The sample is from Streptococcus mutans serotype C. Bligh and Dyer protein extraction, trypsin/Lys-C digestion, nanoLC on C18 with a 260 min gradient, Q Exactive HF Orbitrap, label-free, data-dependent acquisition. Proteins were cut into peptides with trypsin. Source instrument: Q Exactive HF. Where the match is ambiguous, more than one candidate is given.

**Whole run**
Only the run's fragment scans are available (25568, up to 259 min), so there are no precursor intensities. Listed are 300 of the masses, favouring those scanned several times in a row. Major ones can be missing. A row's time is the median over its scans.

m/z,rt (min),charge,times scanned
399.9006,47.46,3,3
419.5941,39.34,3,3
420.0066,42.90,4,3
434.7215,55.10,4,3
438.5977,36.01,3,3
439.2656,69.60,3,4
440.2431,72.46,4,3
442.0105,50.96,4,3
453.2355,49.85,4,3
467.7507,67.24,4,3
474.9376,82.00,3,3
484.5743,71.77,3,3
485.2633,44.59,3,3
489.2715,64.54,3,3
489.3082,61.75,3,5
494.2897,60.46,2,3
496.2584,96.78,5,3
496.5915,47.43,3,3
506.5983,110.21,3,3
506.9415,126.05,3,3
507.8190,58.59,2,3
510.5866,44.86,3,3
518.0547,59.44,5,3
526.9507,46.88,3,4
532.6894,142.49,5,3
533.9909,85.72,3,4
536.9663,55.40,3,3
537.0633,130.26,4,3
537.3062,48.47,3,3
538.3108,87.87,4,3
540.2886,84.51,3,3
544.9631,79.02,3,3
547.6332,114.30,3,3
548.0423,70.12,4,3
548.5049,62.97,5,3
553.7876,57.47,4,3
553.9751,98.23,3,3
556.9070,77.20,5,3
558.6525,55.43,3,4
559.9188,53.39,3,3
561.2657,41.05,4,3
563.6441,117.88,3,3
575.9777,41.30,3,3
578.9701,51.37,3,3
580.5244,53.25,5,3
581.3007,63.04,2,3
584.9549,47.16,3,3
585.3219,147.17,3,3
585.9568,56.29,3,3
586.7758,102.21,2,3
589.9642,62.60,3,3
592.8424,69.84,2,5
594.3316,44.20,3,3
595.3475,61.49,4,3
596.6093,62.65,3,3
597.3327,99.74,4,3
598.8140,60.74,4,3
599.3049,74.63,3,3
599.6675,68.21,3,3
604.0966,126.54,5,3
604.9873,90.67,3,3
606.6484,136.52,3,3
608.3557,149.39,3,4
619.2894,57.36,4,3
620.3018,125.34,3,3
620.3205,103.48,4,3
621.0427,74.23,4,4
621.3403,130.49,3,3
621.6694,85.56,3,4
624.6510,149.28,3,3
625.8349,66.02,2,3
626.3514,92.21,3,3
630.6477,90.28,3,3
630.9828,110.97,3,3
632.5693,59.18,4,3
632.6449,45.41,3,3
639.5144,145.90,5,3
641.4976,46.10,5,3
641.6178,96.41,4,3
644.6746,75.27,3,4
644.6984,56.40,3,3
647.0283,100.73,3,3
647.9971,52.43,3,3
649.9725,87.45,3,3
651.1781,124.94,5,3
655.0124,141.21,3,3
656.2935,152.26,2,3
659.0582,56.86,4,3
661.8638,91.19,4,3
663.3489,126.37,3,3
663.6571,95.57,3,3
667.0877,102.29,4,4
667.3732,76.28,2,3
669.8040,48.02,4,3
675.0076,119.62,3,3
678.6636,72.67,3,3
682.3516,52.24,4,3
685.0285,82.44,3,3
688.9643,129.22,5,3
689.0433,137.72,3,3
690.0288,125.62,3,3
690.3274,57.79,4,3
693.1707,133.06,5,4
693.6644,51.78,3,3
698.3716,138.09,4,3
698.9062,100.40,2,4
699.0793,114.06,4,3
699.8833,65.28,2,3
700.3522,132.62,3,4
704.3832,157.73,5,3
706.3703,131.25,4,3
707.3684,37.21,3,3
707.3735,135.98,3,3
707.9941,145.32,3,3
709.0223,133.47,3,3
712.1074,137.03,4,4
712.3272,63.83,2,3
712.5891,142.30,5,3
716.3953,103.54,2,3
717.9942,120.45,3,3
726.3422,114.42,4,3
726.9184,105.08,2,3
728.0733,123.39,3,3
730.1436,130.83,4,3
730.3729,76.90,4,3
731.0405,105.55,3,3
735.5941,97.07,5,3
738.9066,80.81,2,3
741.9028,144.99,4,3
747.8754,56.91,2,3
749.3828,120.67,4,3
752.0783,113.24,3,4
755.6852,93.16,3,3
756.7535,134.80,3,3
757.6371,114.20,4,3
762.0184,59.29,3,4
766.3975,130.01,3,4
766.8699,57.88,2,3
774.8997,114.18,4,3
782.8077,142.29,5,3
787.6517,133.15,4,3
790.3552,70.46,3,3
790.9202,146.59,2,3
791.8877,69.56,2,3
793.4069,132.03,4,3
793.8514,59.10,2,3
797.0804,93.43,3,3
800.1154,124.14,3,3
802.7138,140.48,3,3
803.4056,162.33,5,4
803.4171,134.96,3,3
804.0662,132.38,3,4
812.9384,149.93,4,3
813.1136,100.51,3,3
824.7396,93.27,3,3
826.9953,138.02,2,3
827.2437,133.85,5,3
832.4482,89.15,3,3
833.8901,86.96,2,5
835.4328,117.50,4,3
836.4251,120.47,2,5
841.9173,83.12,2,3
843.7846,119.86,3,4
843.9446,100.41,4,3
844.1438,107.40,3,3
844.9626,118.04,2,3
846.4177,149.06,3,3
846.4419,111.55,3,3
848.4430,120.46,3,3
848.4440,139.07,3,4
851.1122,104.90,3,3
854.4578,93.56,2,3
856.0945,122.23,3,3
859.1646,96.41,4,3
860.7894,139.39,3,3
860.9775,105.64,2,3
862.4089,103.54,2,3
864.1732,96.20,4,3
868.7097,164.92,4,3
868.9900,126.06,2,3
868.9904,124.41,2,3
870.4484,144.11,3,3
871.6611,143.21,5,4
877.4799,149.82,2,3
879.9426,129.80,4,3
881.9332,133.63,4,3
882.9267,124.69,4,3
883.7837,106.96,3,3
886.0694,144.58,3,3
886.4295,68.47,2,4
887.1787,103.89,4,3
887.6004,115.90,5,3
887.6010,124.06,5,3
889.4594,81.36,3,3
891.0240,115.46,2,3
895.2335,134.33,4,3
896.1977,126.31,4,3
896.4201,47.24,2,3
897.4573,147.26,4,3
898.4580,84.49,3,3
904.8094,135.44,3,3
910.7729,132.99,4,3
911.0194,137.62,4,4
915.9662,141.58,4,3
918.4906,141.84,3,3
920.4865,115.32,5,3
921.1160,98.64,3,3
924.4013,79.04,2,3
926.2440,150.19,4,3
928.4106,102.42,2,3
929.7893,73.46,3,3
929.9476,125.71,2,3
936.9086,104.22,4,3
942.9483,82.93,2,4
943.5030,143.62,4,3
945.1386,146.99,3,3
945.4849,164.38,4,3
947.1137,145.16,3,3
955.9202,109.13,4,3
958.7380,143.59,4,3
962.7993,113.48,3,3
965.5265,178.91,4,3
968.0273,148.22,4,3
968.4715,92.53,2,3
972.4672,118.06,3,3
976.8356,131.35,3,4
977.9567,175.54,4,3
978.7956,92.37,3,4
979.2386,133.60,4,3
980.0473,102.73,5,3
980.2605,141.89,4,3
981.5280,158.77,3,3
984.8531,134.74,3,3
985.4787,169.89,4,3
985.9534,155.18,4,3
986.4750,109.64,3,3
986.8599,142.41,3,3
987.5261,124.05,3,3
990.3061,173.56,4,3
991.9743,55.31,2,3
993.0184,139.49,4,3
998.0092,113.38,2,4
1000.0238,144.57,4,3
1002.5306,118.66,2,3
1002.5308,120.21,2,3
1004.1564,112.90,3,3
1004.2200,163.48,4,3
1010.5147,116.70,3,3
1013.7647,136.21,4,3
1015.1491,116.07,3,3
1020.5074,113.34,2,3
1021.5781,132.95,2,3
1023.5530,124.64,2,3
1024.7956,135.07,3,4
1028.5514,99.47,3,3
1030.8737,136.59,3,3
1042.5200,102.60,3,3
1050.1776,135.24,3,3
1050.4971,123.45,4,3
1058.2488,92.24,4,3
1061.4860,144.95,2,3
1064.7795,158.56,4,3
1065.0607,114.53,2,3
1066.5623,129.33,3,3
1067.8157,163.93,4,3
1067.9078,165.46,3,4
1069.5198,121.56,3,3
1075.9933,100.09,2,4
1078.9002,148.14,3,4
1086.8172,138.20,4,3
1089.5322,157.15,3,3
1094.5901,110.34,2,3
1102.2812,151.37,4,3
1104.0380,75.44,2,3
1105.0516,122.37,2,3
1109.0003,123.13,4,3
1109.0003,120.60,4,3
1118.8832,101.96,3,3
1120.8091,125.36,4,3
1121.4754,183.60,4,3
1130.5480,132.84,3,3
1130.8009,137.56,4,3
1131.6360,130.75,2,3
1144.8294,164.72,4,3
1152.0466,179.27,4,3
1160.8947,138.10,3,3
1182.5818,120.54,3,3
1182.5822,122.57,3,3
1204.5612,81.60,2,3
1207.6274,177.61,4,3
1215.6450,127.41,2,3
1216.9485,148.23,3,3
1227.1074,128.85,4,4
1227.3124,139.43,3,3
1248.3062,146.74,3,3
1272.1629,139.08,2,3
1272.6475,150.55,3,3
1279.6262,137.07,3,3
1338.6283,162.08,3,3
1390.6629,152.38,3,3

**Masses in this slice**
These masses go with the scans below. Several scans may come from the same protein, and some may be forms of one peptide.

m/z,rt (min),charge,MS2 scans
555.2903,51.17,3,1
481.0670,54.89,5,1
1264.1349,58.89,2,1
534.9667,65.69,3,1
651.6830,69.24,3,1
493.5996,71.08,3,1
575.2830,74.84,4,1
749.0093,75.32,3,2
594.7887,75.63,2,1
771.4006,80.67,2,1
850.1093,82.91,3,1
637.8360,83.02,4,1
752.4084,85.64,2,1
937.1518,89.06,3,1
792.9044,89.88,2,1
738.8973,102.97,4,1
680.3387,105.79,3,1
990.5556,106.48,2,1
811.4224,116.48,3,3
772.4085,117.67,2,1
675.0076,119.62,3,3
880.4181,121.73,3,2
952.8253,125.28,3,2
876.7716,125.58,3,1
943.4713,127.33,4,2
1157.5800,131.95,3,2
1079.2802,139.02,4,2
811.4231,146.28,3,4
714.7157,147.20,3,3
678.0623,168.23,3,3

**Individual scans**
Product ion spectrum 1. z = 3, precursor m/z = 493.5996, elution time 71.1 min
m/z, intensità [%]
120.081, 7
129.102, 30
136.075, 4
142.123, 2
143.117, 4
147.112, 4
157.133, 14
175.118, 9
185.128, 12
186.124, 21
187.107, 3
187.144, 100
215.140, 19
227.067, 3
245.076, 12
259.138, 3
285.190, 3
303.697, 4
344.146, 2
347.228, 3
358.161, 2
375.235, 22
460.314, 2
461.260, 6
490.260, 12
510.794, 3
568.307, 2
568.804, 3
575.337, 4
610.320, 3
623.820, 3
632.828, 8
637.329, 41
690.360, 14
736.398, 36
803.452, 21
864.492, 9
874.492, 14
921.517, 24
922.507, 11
Fragment annotation: 120.081 = imm F; 175.118 = y1; 186.124 = GK internal; 187.144 = a2; 215.140 = b2; 227.067 = ED-18 internal; 245.076 = ED internal; 259.138 = y2-17; 285.190 = VGK internal; 344.146 = EDV internal; 358.161 = LED internal; 375.235 = y3; 461.260 = y8^2; 490.260 = y4; 510.794 = y9^2; 568.307 = y10^2; 568.804 = y10^2 iso1; 623.820 = y11-18^2; 632.828 = y11^2; 637.329 = y5; 736.398 = y6; 864.492 = y7; 921.517 = y8
Proposed peptides:
1. TLEDVGKVFDVTR, confident
Protein: RNA polymerase sigma factor SigA (sigA, O33662)
Looks chimeric with: LALDDISLK [z=2] - 147.112 = y1; 185.128 = b2; 347.228 = y3; 460.314 = y4; 575.337 = y5; 690.360 = y6; 803.452 = y7

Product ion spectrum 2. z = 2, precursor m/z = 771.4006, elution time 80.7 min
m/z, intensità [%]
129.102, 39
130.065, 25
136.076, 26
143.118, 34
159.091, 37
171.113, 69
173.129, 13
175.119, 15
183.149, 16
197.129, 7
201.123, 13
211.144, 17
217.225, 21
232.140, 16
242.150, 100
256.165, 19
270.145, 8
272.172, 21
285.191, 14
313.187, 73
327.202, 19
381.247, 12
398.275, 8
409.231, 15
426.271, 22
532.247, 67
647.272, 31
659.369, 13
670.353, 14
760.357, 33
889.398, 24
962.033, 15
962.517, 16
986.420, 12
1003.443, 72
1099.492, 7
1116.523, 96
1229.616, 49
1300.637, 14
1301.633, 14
Fragment annotation: 143.118 = a2; 171.113 = b2; 175.119 = y1; 232.140 = y2; 242.150 = b3; 256.165 = AAI internal; 285.191 = a4; 313.187 = b4; 398.275 = a5; 426.271 = b5; 532.247 = y5; 647.272 = y6; 760.357 = y7; 889.398 = y8; 986.420 = y9-17; 1003.443 = y9; 1099.492 = y10-17; 1116.523 = y10; 1229.616 = y11; 1300.637 = y12; 1301.633 = y12 iso1
Proposed peptides:
1. AVAAILNELDGNEGR, confident
Protein: Global transcriptional regulator CodY (codY, P59388)

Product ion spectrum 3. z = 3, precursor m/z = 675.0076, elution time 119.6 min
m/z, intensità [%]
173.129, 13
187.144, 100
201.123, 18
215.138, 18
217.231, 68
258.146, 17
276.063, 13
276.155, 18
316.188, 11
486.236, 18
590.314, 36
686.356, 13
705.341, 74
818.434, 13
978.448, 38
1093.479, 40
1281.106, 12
Fragment annotation: 173.129 = IS-28 internal; 187.144 = a2; 201.123 = IS internal; 215.138 = b2; 258.146 = y2-18; 276.063 = DC[Carbamidomethyl] internal; 276.155 = y2; 316.188 = b3; 486.236 = b5-18; 590.314 = y5; 686.356 = b7-18; 705.341 = y6; 818.434 = y7; 978.448 = y8; 1093.479 = y9
Proposed peptides:
1. TITMGISLLDC[Carbamidomethyl]IDSNIEK, probable
Protein: UPF0210 protein SMU_73 (SMU_73, Q8DWH7)

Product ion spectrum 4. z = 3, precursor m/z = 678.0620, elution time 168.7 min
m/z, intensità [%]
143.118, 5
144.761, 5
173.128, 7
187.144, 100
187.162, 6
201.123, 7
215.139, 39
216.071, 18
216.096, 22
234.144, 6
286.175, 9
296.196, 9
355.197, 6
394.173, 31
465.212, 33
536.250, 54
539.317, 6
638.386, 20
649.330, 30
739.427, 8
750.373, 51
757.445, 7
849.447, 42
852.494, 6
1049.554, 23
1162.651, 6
Fragment annotation: 173.128 = VT-28 internal; 187.144 = a2; 201.123 = VT internal; 215.139 = b2; 234.144 = y2; 286.175 = b3; 394.173 = y3; 465.212 = y4; 536.250 = y5; 539.317 = b6-18; 638.386 = b7-18; 649.330 = y6; 739.427 = b8-18; 750.373 = y7; 757.445 = b8; 849.447 = y8; 1049.554 = y10; 1162.651 = y11
Proposed peptides:
1. TIATGLVTLLSIVTLAAC[Carbamidomethyl]SK, confident
Protein: Foldase protein PrsA (prsA, Q8CVC6)

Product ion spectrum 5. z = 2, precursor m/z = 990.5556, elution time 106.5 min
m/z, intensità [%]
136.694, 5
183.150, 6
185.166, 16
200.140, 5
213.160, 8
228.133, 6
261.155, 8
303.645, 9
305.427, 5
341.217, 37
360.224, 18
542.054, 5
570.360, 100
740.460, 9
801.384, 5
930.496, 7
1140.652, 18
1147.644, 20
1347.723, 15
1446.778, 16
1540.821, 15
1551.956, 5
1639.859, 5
Fragment annotation: 185.166 = a2; 200.140 = VQ-28 internal; 213.160 = b2; 228.133 = VQ internal; 261.155 = y2; 341.217 = b3; 360.224 = y3; 570.360 = y5; 740.460 = y7; 1140.652 = y11; 1540.821 = y15; 1639.859 = y16
Proposed peptides:
1. LVQVGDDISAELGIPIVNK, probable
Protein: UPF0210 protein SMU_73 (SMU_73, Q8DWH7)

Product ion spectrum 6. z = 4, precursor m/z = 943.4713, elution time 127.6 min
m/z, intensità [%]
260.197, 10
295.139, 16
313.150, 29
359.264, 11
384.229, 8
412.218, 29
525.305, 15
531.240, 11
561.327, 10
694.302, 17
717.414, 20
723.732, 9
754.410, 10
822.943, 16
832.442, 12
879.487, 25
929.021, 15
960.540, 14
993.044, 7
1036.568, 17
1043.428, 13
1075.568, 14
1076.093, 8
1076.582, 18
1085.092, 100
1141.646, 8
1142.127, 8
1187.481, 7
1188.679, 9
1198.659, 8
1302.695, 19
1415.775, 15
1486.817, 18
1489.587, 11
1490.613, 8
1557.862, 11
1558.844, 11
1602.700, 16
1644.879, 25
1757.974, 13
Fragment annotation: 260.197 = y2; 295.139 = PSQ-18 internal; 313.150 = PSQ internal; 359.264 = y3; 412.218 = NLPS internal; 525.305 = PSQVL internal; 531.240 = b5; 561.327 = y5; 694.302 = b6; 717.414 = y7; 723.732 = y21^3; 822.943 = y16^2; 832.442 = y8; 879.487 = y17^2; 929.021 = y18^2; 960.540 = y9; 993.044 = y19^2; 1036.568 = y20^2; 1043.428 = b9; 1075.568 = y10; 1076.093 = y21-18^2; 1076.582 = y21-17^2; 1085.092 = y21^2; 1141.646 = y22^2; 1187.481 = b11; 1198.659 = y23^2; 1302.695 = y12; 1415.775 = y13; 1486.817 = y14; 1489.587 = b14; 1557.862 = y15; 1602.700 = b15; 1644.879 = y16; 1757.974 = y17
Proposed peptides:
1. GDKTEYSFDSGSTNLPSQVLSAALNLDKDGVSDVIK, confident
Protein: Foldase protein PrsA (prsA, Q8CVC6)

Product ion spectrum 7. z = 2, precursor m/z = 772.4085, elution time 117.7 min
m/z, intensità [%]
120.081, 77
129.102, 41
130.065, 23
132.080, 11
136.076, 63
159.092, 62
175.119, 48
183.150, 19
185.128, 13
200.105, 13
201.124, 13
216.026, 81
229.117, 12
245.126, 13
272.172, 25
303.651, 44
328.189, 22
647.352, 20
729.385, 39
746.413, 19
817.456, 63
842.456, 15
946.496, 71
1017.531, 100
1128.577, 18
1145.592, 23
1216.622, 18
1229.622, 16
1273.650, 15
Fragment annotation: 175.119 = y1; 185.128 = LA internal; 201.124 = DL-28 internal; 229.117 = DL internal; 328.189 = b3; 647.352 = y5; 729.385 = y6-17; 746.413 = y6; 817.456 = y7; 946.496 = y8; 1017.531 = y9; 1128.577 = y10-17; 1145.592 = y10; 1216.622 = y11
Proposed peptides:
1. VDLAQAEAVMDLIR, confident
Protein: tRNA modification GTPase MnmE (mnmE, Q8DTT8)

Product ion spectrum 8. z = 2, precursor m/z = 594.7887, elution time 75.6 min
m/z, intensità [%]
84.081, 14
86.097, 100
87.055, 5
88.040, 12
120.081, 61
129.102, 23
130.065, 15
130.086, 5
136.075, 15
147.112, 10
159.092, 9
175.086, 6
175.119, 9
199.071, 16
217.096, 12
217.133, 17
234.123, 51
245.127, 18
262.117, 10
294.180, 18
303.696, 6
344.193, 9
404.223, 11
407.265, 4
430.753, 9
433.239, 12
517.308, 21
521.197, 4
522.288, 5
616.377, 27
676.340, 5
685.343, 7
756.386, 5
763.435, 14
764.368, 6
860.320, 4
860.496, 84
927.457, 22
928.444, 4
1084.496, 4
Fragment annotation: 84.081 = imm K-17; 86.097 = imm L/I; 87.055 = a1; 88.040 = imm D; 120.081 = imm F; 129.102 = y1-18; 130.086 = y1-17; 136.075 = imm Y; 147.112 = y1; 234.123 = a2; 262.117 = b2; 294.180 = y2; 407.265 = y3; 522.288 = y4; 685.343 = y5; 756.386 = y6; 927.457 = y8
Proposed peptides:
1. NFGNAYDIFK, confident
Protein: Acetyltransferase (IGS65_007985, A0AAX1K1P1)
Looks chimeric with: ESIPFVLASAR [z=2] - 175.119 = y1; 404.223 = y4; 517.308 = y5; 616.377 = y6; 860.496 = y8

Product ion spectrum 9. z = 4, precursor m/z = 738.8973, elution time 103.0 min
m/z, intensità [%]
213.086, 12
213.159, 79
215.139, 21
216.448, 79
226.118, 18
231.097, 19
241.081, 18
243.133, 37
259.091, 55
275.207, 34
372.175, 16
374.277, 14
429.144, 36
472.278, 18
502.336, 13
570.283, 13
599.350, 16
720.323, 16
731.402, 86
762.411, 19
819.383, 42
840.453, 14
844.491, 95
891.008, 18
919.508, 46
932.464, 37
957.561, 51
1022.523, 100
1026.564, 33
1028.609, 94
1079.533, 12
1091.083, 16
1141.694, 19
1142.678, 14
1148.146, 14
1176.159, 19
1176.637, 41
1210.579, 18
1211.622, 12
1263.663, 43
Fragment annotation: 213.086 = ET-18 internal; 213.159 = b2; 215.139 = TI internal; 231.097 = ET internal; 241.081 = EE-18 internal; 243.133 = LE internal; 259.091 = EE internal; 275.207 = y2; 372.175 = LEE internal; 374.277 = y3; 502.336 = y4; 599.350 = y5-18; 731.402 = y6; 844.491 = y7; 891.008 = y17^2; 919.508 = y18^2; 957.561 = y8; 1026.564 = y20^2; 1028.609 = y9; 1091.083 = y21^2; 1141.694 = y10; 1176.159 = y23^2
Proposed peptides:
1. VLEEMGLETIGTHGTTAALALLNDQVKK, confident
Protein: UPF0210 protein SMU_73 (SMU_73, Q8DWH7)

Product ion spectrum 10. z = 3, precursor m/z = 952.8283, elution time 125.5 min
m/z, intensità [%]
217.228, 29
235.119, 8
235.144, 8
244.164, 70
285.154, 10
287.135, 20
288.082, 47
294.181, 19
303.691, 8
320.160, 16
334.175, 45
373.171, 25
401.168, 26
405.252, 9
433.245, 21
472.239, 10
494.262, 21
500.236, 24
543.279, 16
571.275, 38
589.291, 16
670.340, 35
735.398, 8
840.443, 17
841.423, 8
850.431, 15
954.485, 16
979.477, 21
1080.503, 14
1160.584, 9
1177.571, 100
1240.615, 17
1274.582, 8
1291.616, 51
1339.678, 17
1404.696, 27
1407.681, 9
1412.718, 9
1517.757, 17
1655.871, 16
Fragment annotation: 285.154 = AVN internal; 287.135 = TGQ internal; 294.181 = y2; 494.262 = y4; 589.291 = y10^2; 735.398 = y6; 850.431 = y7; 979.477 = y8; 1177.571 = y10; 1274.582 = y11-17; 1291.616 = y11; 1404.696 = y12
Proposed peptides:
1. NGDIVAVNGITGQVIINPTEDQIAEFK isolated at M+1, probable
Protein: Phosphoenolpyruvate-protein phosphotransferase (ptsI, P45595)

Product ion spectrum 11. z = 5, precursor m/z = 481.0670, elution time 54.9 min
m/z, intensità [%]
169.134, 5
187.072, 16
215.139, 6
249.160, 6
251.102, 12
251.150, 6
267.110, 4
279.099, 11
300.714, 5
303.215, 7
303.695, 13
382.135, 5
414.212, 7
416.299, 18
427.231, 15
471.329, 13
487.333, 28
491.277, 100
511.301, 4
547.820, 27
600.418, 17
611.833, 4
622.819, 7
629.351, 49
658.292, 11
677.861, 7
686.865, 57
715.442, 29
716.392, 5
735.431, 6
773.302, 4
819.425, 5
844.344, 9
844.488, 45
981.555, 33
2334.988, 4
Fragment annotation: 300.714 = y5^2; 487.333 = y4; 600.418 = y5; 715.442 = y6
Proposed peptides:
1. AFLNGRVDLAQAEAVMDLIRAK, possible
Protein: tRNA modification GTPase MnmE (mnmE, Q8DTT8), if the peptide is right

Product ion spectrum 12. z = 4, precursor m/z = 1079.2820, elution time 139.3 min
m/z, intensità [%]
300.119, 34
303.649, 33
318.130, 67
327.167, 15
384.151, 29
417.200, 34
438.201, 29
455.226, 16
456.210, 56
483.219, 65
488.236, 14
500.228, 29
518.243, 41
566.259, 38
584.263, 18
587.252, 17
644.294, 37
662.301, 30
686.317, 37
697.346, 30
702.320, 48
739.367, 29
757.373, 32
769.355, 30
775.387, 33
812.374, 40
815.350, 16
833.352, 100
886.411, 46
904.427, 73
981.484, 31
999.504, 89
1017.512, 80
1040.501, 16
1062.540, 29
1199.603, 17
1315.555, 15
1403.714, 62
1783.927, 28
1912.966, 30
Fragment annotation: none made
Proposed peptides: no confident match

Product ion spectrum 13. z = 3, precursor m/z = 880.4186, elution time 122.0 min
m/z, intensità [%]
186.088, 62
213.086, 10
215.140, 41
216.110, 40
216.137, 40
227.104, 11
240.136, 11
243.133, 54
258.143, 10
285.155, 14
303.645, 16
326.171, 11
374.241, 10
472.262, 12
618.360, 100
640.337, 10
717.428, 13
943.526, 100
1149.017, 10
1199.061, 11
Fragment annotation: none made
Proposed peptides: none found

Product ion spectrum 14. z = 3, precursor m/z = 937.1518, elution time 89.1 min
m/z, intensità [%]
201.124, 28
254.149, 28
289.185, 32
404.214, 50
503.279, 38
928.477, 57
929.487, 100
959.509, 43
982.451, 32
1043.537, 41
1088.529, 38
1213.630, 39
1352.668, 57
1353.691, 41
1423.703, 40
Fragment annotation: 201.124 = b2; 254.149 = b3-18; 289.185 = y3; 404.214 = y4; 503.279 = y5; 959.509 = y9; 1088.529 = b20-18^2; 1352.668 = y12; 1423.703 = y13
Proposed peptides:
1. LSANTESTNILNKATYESQQLVDAAK, probable
Protein: DivIVA domain-containing protein (IGS65_005155, A0AAX1K0I7)

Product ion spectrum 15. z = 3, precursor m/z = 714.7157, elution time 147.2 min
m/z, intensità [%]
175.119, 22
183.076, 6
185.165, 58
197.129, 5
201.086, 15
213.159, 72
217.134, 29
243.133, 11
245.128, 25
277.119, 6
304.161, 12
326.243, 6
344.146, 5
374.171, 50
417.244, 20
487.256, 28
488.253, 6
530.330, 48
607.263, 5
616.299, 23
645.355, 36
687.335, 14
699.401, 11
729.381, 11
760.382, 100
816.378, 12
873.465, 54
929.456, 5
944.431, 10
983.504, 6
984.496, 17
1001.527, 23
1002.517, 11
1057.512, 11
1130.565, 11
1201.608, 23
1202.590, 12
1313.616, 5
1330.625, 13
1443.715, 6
Fragment annotation: 175.119 = y1; 183.076 = EA-18 internal; 185.165 = a2; 201.086 = EA internal; 213.159 = b2; 217.134 = PF-28 internal; 243.133 = EL internal; 245.128 = PF internal; 277.119 = FE internal; 304.161 = y2; 326.243 = b3; 344.146 = IDD internal; 374.171 = PFE internal; 417.244 = y3; 487.256 = IPFE internal; 530.330 = y4; 616.299 = PFELE internal; 645.355 = y5; 687.335 = PFELEA internal; 699.401 = b6; 760.382 = y6; 873.465 = y7; 983.504 = y8-18; 984.496 = y8-17; 1001.527 = y8; 1130.565 = y9; 1201.608 = y10; 1313.616 = y11-17
Proposed peptides:
1. LVIPFELEAEQIDDLLER, confident
Protein: RNA polymerase sigma factor SigA (sigA, O33662)

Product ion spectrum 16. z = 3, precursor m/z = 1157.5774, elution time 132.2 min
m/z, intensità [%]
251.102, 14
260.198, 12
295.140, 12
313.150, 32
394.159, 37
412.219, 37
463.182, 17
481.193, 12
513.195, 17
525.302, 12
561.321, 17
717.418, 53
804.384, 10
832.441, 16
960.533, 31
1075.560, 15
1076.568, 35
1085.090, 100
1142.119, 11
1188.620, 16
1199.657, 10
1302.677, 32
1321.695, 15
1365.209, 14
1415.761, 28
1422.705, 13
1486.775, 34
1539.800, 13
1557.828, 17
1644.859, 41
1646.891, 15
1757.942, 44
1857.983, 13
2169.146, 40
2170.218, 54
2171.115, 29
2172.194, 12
Compared with scan 6, this peptide measures about 300.15 Da lighter. Recurring here: that scan's y9, y10, y12, y13, y15, y16, y17 and y21^2. Shifted by that mass: that scan's b6 to 394.159 (b3 here).
Fragment annotation: 251.102 = YS internal; 260.198 = y2; 295.140 = PSQ-18 internal; 313.150 = PSQ internal; 394.159 = b3; 412.219 = NLPS internal; 463.182 = b4-18; 481.193 = b4; 513.195 = YSFD internal; 525.302 = PSQVL internal; 561.321 = y5; 717.418 = y7; 832.441 = y8; 960.533 = y9; 1075.560 = y10; 1076.568 = y21-17^2; 1085.090 = y21^2; 1302.677 = y12; 1415.761 = y13; 1486.775 = y29-18^2; 1557.828 = y15; 1644.859 = y16; 1757.942 = y17; 2169.146 = y21
Proposed peptides:
1. TEYSFDSGSTNLPSQVLSAALNLDKDGVSDVIK, probable
Protein: Foldase protein PrsA (prsA, Q8CVC6)

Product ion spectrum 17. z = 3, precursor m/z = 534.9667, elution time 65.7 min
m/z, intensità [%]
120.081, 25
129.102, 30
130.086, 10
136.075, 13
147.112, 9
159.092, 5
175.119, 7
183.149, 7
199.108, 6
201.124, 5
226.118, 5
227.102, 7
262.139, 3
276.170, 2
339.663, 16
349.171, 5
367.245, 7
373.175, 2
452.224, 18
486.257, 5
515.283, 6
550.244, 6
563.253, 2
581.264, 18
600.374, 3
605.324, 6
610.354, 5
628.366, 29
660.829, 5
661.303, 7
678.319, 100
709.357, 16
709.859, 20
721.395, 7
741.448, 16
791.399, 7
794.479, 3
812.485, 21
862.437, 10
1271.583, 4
Fragment annotation: 136.075 = imm Y; 175.119 = y1; 199.108 = b4-17^2; 227.102 = PE internal; 339.663 = y5^2; 452.224 = y3; 515.283 = b5; 563.253 = y4-18; 581.264 = y4; 600.374 = a6; 610.354 = b6-18; 628.366 = b6; 678.319 = y5; 741.448 = b7; 791.399 = y6; 794.479 = b8-18; 812.485 = b8; 862.437 = y7
Proposed peptides:
1. KAVDTILALPEYNR, confident
Protein: Stress response protein possible glycosyltransferase involved in cell wall biogenesis (csbB, Q8DRY8)

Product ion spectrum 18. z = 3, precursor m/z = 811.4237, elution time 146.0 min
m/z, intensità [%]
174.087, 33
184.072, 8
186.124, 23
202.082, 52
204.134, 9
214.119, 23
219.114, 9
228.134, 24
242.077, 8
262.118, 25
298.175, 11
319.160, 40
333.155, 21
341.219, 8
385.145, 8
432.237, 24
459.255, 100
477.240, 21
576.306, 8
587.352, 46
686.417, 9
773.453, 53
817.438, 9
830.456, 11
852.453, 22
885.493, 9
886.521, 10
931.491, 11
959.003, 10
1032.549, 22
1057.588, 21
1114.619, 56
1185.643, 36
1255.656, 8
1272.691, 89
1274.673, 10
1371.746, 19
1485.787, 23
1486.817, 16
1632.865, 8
Fragment annotation: none made
Proposed peptides: unidentified

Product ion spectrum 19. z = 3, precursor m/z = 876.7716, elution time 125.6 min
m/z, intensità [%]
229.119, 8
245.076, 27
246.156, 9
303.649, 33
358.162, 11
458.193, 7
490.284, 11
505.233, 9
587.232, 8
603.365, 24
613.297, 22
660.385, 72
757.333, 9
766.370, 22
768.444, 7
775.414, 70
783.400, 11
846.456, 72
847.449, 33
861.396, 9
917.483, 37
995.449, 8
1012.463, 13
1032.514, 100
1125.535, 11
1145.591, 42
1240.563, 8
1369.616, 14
Fragment annotation: none made
Proposed peptides: unidentified

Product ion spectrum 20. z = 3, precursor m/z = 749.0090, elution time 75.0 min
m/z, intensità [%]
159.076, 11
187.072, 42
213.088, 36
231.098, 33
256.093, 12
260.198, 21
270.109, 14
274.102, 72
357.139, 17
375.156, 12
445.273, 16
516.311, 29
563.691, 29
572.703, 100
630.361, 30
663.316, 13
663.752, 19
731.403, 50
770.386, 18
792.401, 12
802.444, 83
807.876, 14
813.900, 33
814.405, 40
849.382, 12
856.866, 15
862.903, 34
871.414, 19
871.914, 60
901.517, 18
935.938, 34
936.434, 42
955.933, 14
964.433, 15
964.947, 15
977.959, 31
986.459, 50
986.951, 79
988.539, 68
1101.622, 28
Fragment annotation: 159.076 = a2; 187.072 = b2; 813.900 = y12-18^2; 814.405 = y12-18^2 iso1
Proposed peptides:
1. EGEGDIC[Carbamidomethyl]QDC[Carbamidomethyl]HKWQNLKK, possible
Protein: ComF family protein (IGS65_005430, A0AAX1JZS1), if the peptide is right

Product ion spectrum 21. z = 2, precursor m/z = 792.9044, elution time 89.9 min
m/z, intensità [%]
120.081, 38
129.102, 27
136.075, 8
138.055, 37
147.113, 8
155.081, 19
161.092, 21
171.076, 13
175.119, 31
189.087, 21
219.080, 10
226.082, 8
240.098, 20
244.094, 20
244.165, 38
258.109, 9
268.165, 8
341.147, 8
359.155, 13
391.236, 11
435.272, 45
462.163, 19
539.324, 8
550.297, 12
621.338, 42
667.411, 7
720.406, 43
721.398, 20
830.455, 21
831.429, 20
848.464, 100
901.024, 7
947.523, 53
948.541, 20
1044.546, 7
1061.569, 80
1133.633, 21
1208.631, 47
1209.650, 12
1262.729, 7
Fragment annotation: 120.081 = imm F; 161.092 = a2; 171.076 = b2-18; 175.119 = y1; 189.087 = b2; 258.109 = b3-18; 359.155 = b4-18; 435.272 = y3; 550.297 = y4; 621.338 = y5; 720.406 = y6; 830.455 = y7-18; 831.429 = y7-17; 848.464 = y7; 947.523 = y8; 1044.546 = y9-17; 1061.569 = y9; 1208.631 = y10
Proposed peptides:
1. TSSTFNVQVADFIR, confident
Protein: RNA polymerase sigma factor SigA (sigA, O33662)

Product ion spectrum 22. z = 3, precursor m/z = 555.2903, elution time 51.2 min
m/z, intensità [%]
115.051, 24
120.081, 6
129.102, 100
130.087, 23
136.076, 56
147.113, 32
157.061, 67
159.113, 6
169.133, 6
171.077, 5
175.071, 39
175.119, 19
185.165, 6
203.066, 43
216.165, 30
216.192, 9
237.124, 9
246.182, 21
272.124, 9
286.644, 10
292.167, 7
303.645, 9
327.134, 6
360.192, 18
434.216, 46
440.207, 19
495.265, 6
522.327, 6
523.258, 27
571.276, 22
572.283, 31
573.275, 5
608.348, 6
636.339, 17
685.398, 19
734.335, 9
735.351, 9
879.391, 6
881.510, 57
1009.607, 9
Fragment annotation: 129.102 = y1-18; 130.087 = y1-17; 136.076 = imm Y; 147.113 = y1; 175.071 = a2; 203.066 = b2; 246.182 = y2; 360.192 = PVY internal; 522.327 = y4; 523.258 = PVYY internal; 636.339 = PVYYI internal; 685.398 = y5; 881.510 = y7; 1009.607 = y8
Proposed peptides:
1. SDSTTYKPVYYIVK, confident
Protein: Foldase protein PrsA (prsA, Q8CVC6)

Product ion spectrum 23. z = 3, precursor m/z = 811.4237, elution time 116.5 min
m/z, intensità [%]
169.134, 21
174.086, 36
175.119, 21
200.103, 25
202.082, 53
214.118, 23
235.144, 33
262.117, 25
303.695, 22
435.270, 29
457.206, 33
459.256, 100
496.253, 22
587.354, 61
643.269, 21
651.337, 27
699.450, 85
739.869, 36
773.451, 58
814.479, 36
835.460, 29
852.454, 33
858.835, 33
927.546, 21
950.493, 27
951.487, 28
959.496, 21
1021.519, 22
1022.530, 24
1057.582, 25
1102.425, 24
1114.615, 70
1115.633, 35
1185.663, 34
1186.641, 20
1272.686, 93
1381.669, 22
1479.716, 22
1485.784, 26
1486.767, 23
Fragment annotation: none made
Proposed peptides: unknown

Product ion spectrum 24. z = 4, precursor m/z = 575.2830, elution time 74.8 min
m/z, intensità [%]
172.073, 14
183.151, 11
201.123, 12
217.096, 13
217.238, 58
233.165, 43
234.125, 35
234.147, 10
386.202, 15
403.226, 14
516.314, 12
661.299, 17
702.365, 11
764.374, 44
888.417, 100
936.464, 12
Fragment annotation: 234.125 = a2; 234.147 = y2; 702.365 = y12^2; 764.374 = y7
Proposed peptides:
1. NFGNAYDIFKNHIDNSTLSK, possible
Protein: Acetyltransferase (IGS65_007985, A0AAX1K1P1), if the peptide is right

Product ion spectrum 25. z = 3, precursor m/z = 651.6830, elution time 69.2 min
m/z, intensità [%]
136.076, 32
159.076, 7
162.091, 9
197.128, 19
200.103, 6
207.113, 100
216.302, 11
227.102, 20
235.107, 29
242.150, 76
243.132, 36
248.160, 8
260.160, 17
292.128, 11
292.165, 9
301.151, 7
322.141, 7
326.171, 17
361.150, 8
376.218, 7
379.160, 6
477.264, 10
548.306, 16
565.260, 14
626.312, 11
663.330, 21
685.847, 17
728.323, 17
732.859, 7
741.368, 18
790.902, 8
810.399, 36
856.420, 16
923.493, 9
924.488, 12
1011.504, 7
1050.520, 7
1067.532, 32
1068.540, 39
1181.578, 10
Fragment annotation: 136.076 = imm Y; 159.076 = b2; 242.150 = y2-18; 243.132 = y2-17; 260.160 = y2; 301.151 = TAQ internal; 322.141 = b3; 326.171 = PEV internal; 565.260 = b5; 626.312 = PEVTAQ internal; 728.323 = b6; 732.859 = b13-17^2; 741.368 = b13^2; 790.902 = b14^2; 856.420 = b7; 1181.578 = b10
Proposed peptides:
1. SAYKDYKPEVTAQVIQL, confident
Protein: Foldase protein PrsA (prsA, Q8CVC6)

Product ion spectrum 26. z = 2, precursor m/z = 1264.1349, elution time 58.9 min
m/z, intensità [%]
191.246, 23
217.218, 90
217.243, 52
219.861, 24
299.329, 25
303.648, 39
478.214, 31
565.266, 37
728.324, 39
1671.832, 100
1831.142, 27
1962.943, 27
Fragment annotation: 478.214 = y4; 565.266 = b5; 728.324 = b6; 1671.832 = y15
Proposed peptides:
1. SAYKDYKPEVTAQVIQLDSEDK, possible
Protein: Foldase protein PrsA (prsA, Q8CVC6), if the peptide is right

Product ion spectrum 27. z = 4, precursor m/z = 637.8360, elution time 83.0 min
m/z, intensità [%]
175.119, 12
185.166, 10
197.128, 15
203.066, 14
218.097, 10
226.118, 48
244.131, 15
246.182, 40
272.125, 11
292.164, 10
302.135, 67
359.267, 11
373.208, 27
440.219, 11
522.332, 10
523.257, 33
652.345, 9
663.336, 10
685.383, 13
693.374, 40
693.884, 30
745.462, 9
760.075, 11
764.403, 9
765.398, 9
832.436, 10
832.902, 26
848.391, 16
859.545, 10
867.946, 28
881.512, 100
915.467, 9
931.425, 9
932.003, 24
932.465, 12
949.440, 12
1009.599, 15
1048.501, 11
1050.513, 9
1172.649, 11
Against scan 22, this peptide measures about 884.47 Da heavier. Shared peaks include that scan's y2, y4, y5, y7 and y8.
Fragment annotation: 244.131 = a3; 246.182 = y2; 272.125 = b3; 302.135 = VSD internal; 359.267 = y3; 440.219 = YYI internal; 522.332 = y4; 523.257 = PVYY internal; 685.383 = y5; 832.436 = y14^2; 867.946 = y15^2; 881.512 = y7; 932.003 = y16^2; 932.465 = b18^2; 1009.599 = y8; 1172.649 = y9
Proposed peptides:
1. DGVSDVIKASDSTTYKPVYYIVK, confident
Protein: Foldase protein PrsA (prsA, Q8CVC6)
Looks chimeric with: RYANLDDTVIPDAENLKVTLER [z=4] - 175.119 = y1; 745.462 = y6; 848.391 = b7; 949.440 = b8; 1048.501 = b9

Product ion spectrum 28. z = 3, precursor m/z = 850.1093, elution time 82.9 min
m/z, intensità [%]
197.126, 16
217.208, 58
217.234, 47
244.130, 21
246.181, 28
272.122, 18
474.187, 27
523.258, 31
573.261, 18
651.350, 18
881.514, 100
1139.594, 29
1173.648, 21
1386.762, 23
Same neutral mass as scan 27, in a different charge state and at about the same time. Recurring here: that scan's b3, y2 and y7.
Fragment annotation: 244.130 = a3; 246.181 = y2; 272.122 = b3; 474.187 = b5; 523.258 = PVYY internal; 573.261 = b6; 881.514 = y7
Proposed peptides:
1. DGVSDVIKASDSTTYKPVYYIVK, possible
Protein: Foldase protein PrsA (prsA, Q8CVC6), if the peptide is right

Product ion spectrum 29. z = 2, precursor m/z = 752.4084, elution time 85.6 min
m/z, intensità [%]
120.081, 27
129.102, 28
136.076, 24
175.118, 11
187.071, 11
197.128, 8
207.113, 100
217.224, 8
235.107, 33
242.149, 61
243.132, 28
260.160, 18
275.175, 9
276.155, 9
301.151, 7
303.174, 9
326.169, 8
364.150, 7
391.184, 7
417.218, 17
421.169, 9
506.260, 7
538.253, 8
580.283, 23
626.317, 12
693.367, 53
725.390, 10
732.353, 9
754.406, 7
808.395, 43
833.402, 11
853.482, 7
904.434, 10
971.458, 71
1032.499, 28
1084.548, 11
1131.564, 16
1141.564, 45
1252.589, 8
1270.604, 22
Fragment annotation: 136.076 = imm Y; 242.149 = y2-18; 243.132 = y2-17; 260.160 = y2; 732.353 = b6; 833.402 = b7; 904.434 = b8; 1032.499 = b9; 1131.564 = b10
Proposed peptides:
1. DYKPEVTAQVIQL, confident
Protein: Foldase protein PrsA (prsA, Q8CVC6)

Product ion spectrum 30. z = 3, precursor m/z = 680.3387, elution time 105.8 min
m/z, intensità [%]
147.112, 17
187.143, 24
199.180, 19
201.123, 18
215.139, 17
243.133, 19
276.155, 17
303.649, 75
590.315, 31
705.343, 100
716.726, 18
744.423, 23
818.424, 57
Relative to scan 3, this peptide measures about 15.99 Da heavier. Shared peaks include that scan's b2, y2, y5, y6 and y7.
Fragment annotation: 147.112 = y1; 187.143 = a2; 201.123 = IS internal; 215.139 = b2; 243.133 = IE internal; 276.155 = y2; 590.315 = y5; 705.343 = y6; 818.424 = y7
Proposed peptides:
1. TITM[Oxidation]GISLLDC[Carbamidomethyl]IDSNIEK, probable
Protein: UPF0210 protein SMU_73 (SMU_73, Q8DWH7)

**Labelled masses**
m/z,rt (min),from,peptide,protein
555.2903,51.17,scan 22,SDSTTYKPVYYIVK,prsA
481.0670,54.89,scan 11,AFLNGRVDLAQAEAVMDLIRAK (uncertain),"mnmE, if the peptide is right"
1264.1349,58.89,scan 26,SAYKDYKPEVTAQVIQLDSEDK (uncertain),"prsA, if the peptide is right"
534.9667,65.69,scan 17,KAVDTILALPEYNR,csbB
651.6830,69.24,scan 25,SAYKDYKPEVTAQVIQL,prsA
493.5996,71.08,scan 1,TLEDVGKVFDVTR,sigA
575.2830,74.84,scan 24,NFGNAYDIFKNHIDNSTLSK (uncertain),"Acetyltransferase (A0AAX1K1P1), if the peptide is right"
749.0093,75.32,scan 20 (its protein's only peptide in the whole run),EGEGDIC[Carbamidomethyl]QDC[Carbamidomethyl]HKWQNLKK (uncertain),"ComF family protein (A0AAX1JZS1), if the peptide is right (rests on one peptide)"
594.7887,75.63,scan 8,NFGNAYDIFK,Acetyltransferase (A0AAX1K1P1)
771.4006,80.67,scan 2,AVAAILNELDGNEGR,codY
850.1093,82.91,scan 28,DGVSDVIKASDSTTYKPVYYIVK (uncertain),"prsA, if the peptide is right"
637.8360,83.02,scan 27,DGVSDVIKASDSTTYKPVYYIVK,prsA
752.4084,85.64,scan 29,DYKPEVTAQVIQL,prsA
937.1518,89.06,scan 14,LSANTESTNILNKATYESQQLVDAAK,DivIVA domain-containing protein (A0AAX1K0I7)
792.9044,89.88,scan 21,TSSTFNVQVADFIR,sigA
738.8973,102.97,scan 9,VLEEMGLETIGTHGTTAALALLNDQVKK,SMU_73
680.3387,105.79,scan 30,TITM[Oxidation]GISLLDC[Carbamidomethyl]IDSNIEK,SMU_73
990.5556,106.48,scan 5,LVQVGDDISAELGIPIVNK,SMU_73
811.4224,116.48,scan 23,unknown,-
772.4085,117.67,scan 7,VDLAQAEAVMDLIR,mnmE
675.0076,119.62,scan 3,TITMGISLLDC[Carbamidomethyl]IDSNIEK,SMU_73
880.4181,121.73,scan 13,unknown,-
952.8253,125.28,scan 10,NGDIVAVNGITGQVIINPTEDQIAEFK isolated at M+1,ptsI
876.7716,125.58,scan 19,unknown,-
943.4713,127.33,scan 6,GDKTEYSFDSGSTNLPSQVLSAALNLDKDGVSDVIK,prsA
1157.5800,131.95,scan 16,TEYSFDSGSTNLPSQVLSAALNLDKDGVSDVIK,prsA
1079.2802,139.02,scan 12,unknown,-
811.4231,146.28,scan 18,unknown,-
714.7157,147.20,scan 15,LVIPFELEAEQIDDLLER,sigA
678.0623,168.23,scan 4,TIATGLVTLLSIVTLAAC[Carbamidomethyl]SK,prsA

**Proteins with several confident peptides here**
- Scans 1, 15 and 21: 3 peptides of RNA polymerase sigma factor SigA (sigA, O33662). These scans cover residues 8-21, 38-55 and 330-342 of its 371 residues.
- Scans 3, 5, 9 and 30: 3 peptides of UPF0210 protein SMU_73 (SMU_73, Q8DWH7). These scans cover residues 22-39, 55-73 and 284-311 of its 445 residues.
- Scans 4, 6, 16, 22, 25, 27 and 29: 7 peptides of Foldase protein PrsA (prsA, Q8CVC6). These scans cover residues 5-24, 138-154 and 184-234 of its 333 residues. Scans 26 and 28 may belong here too.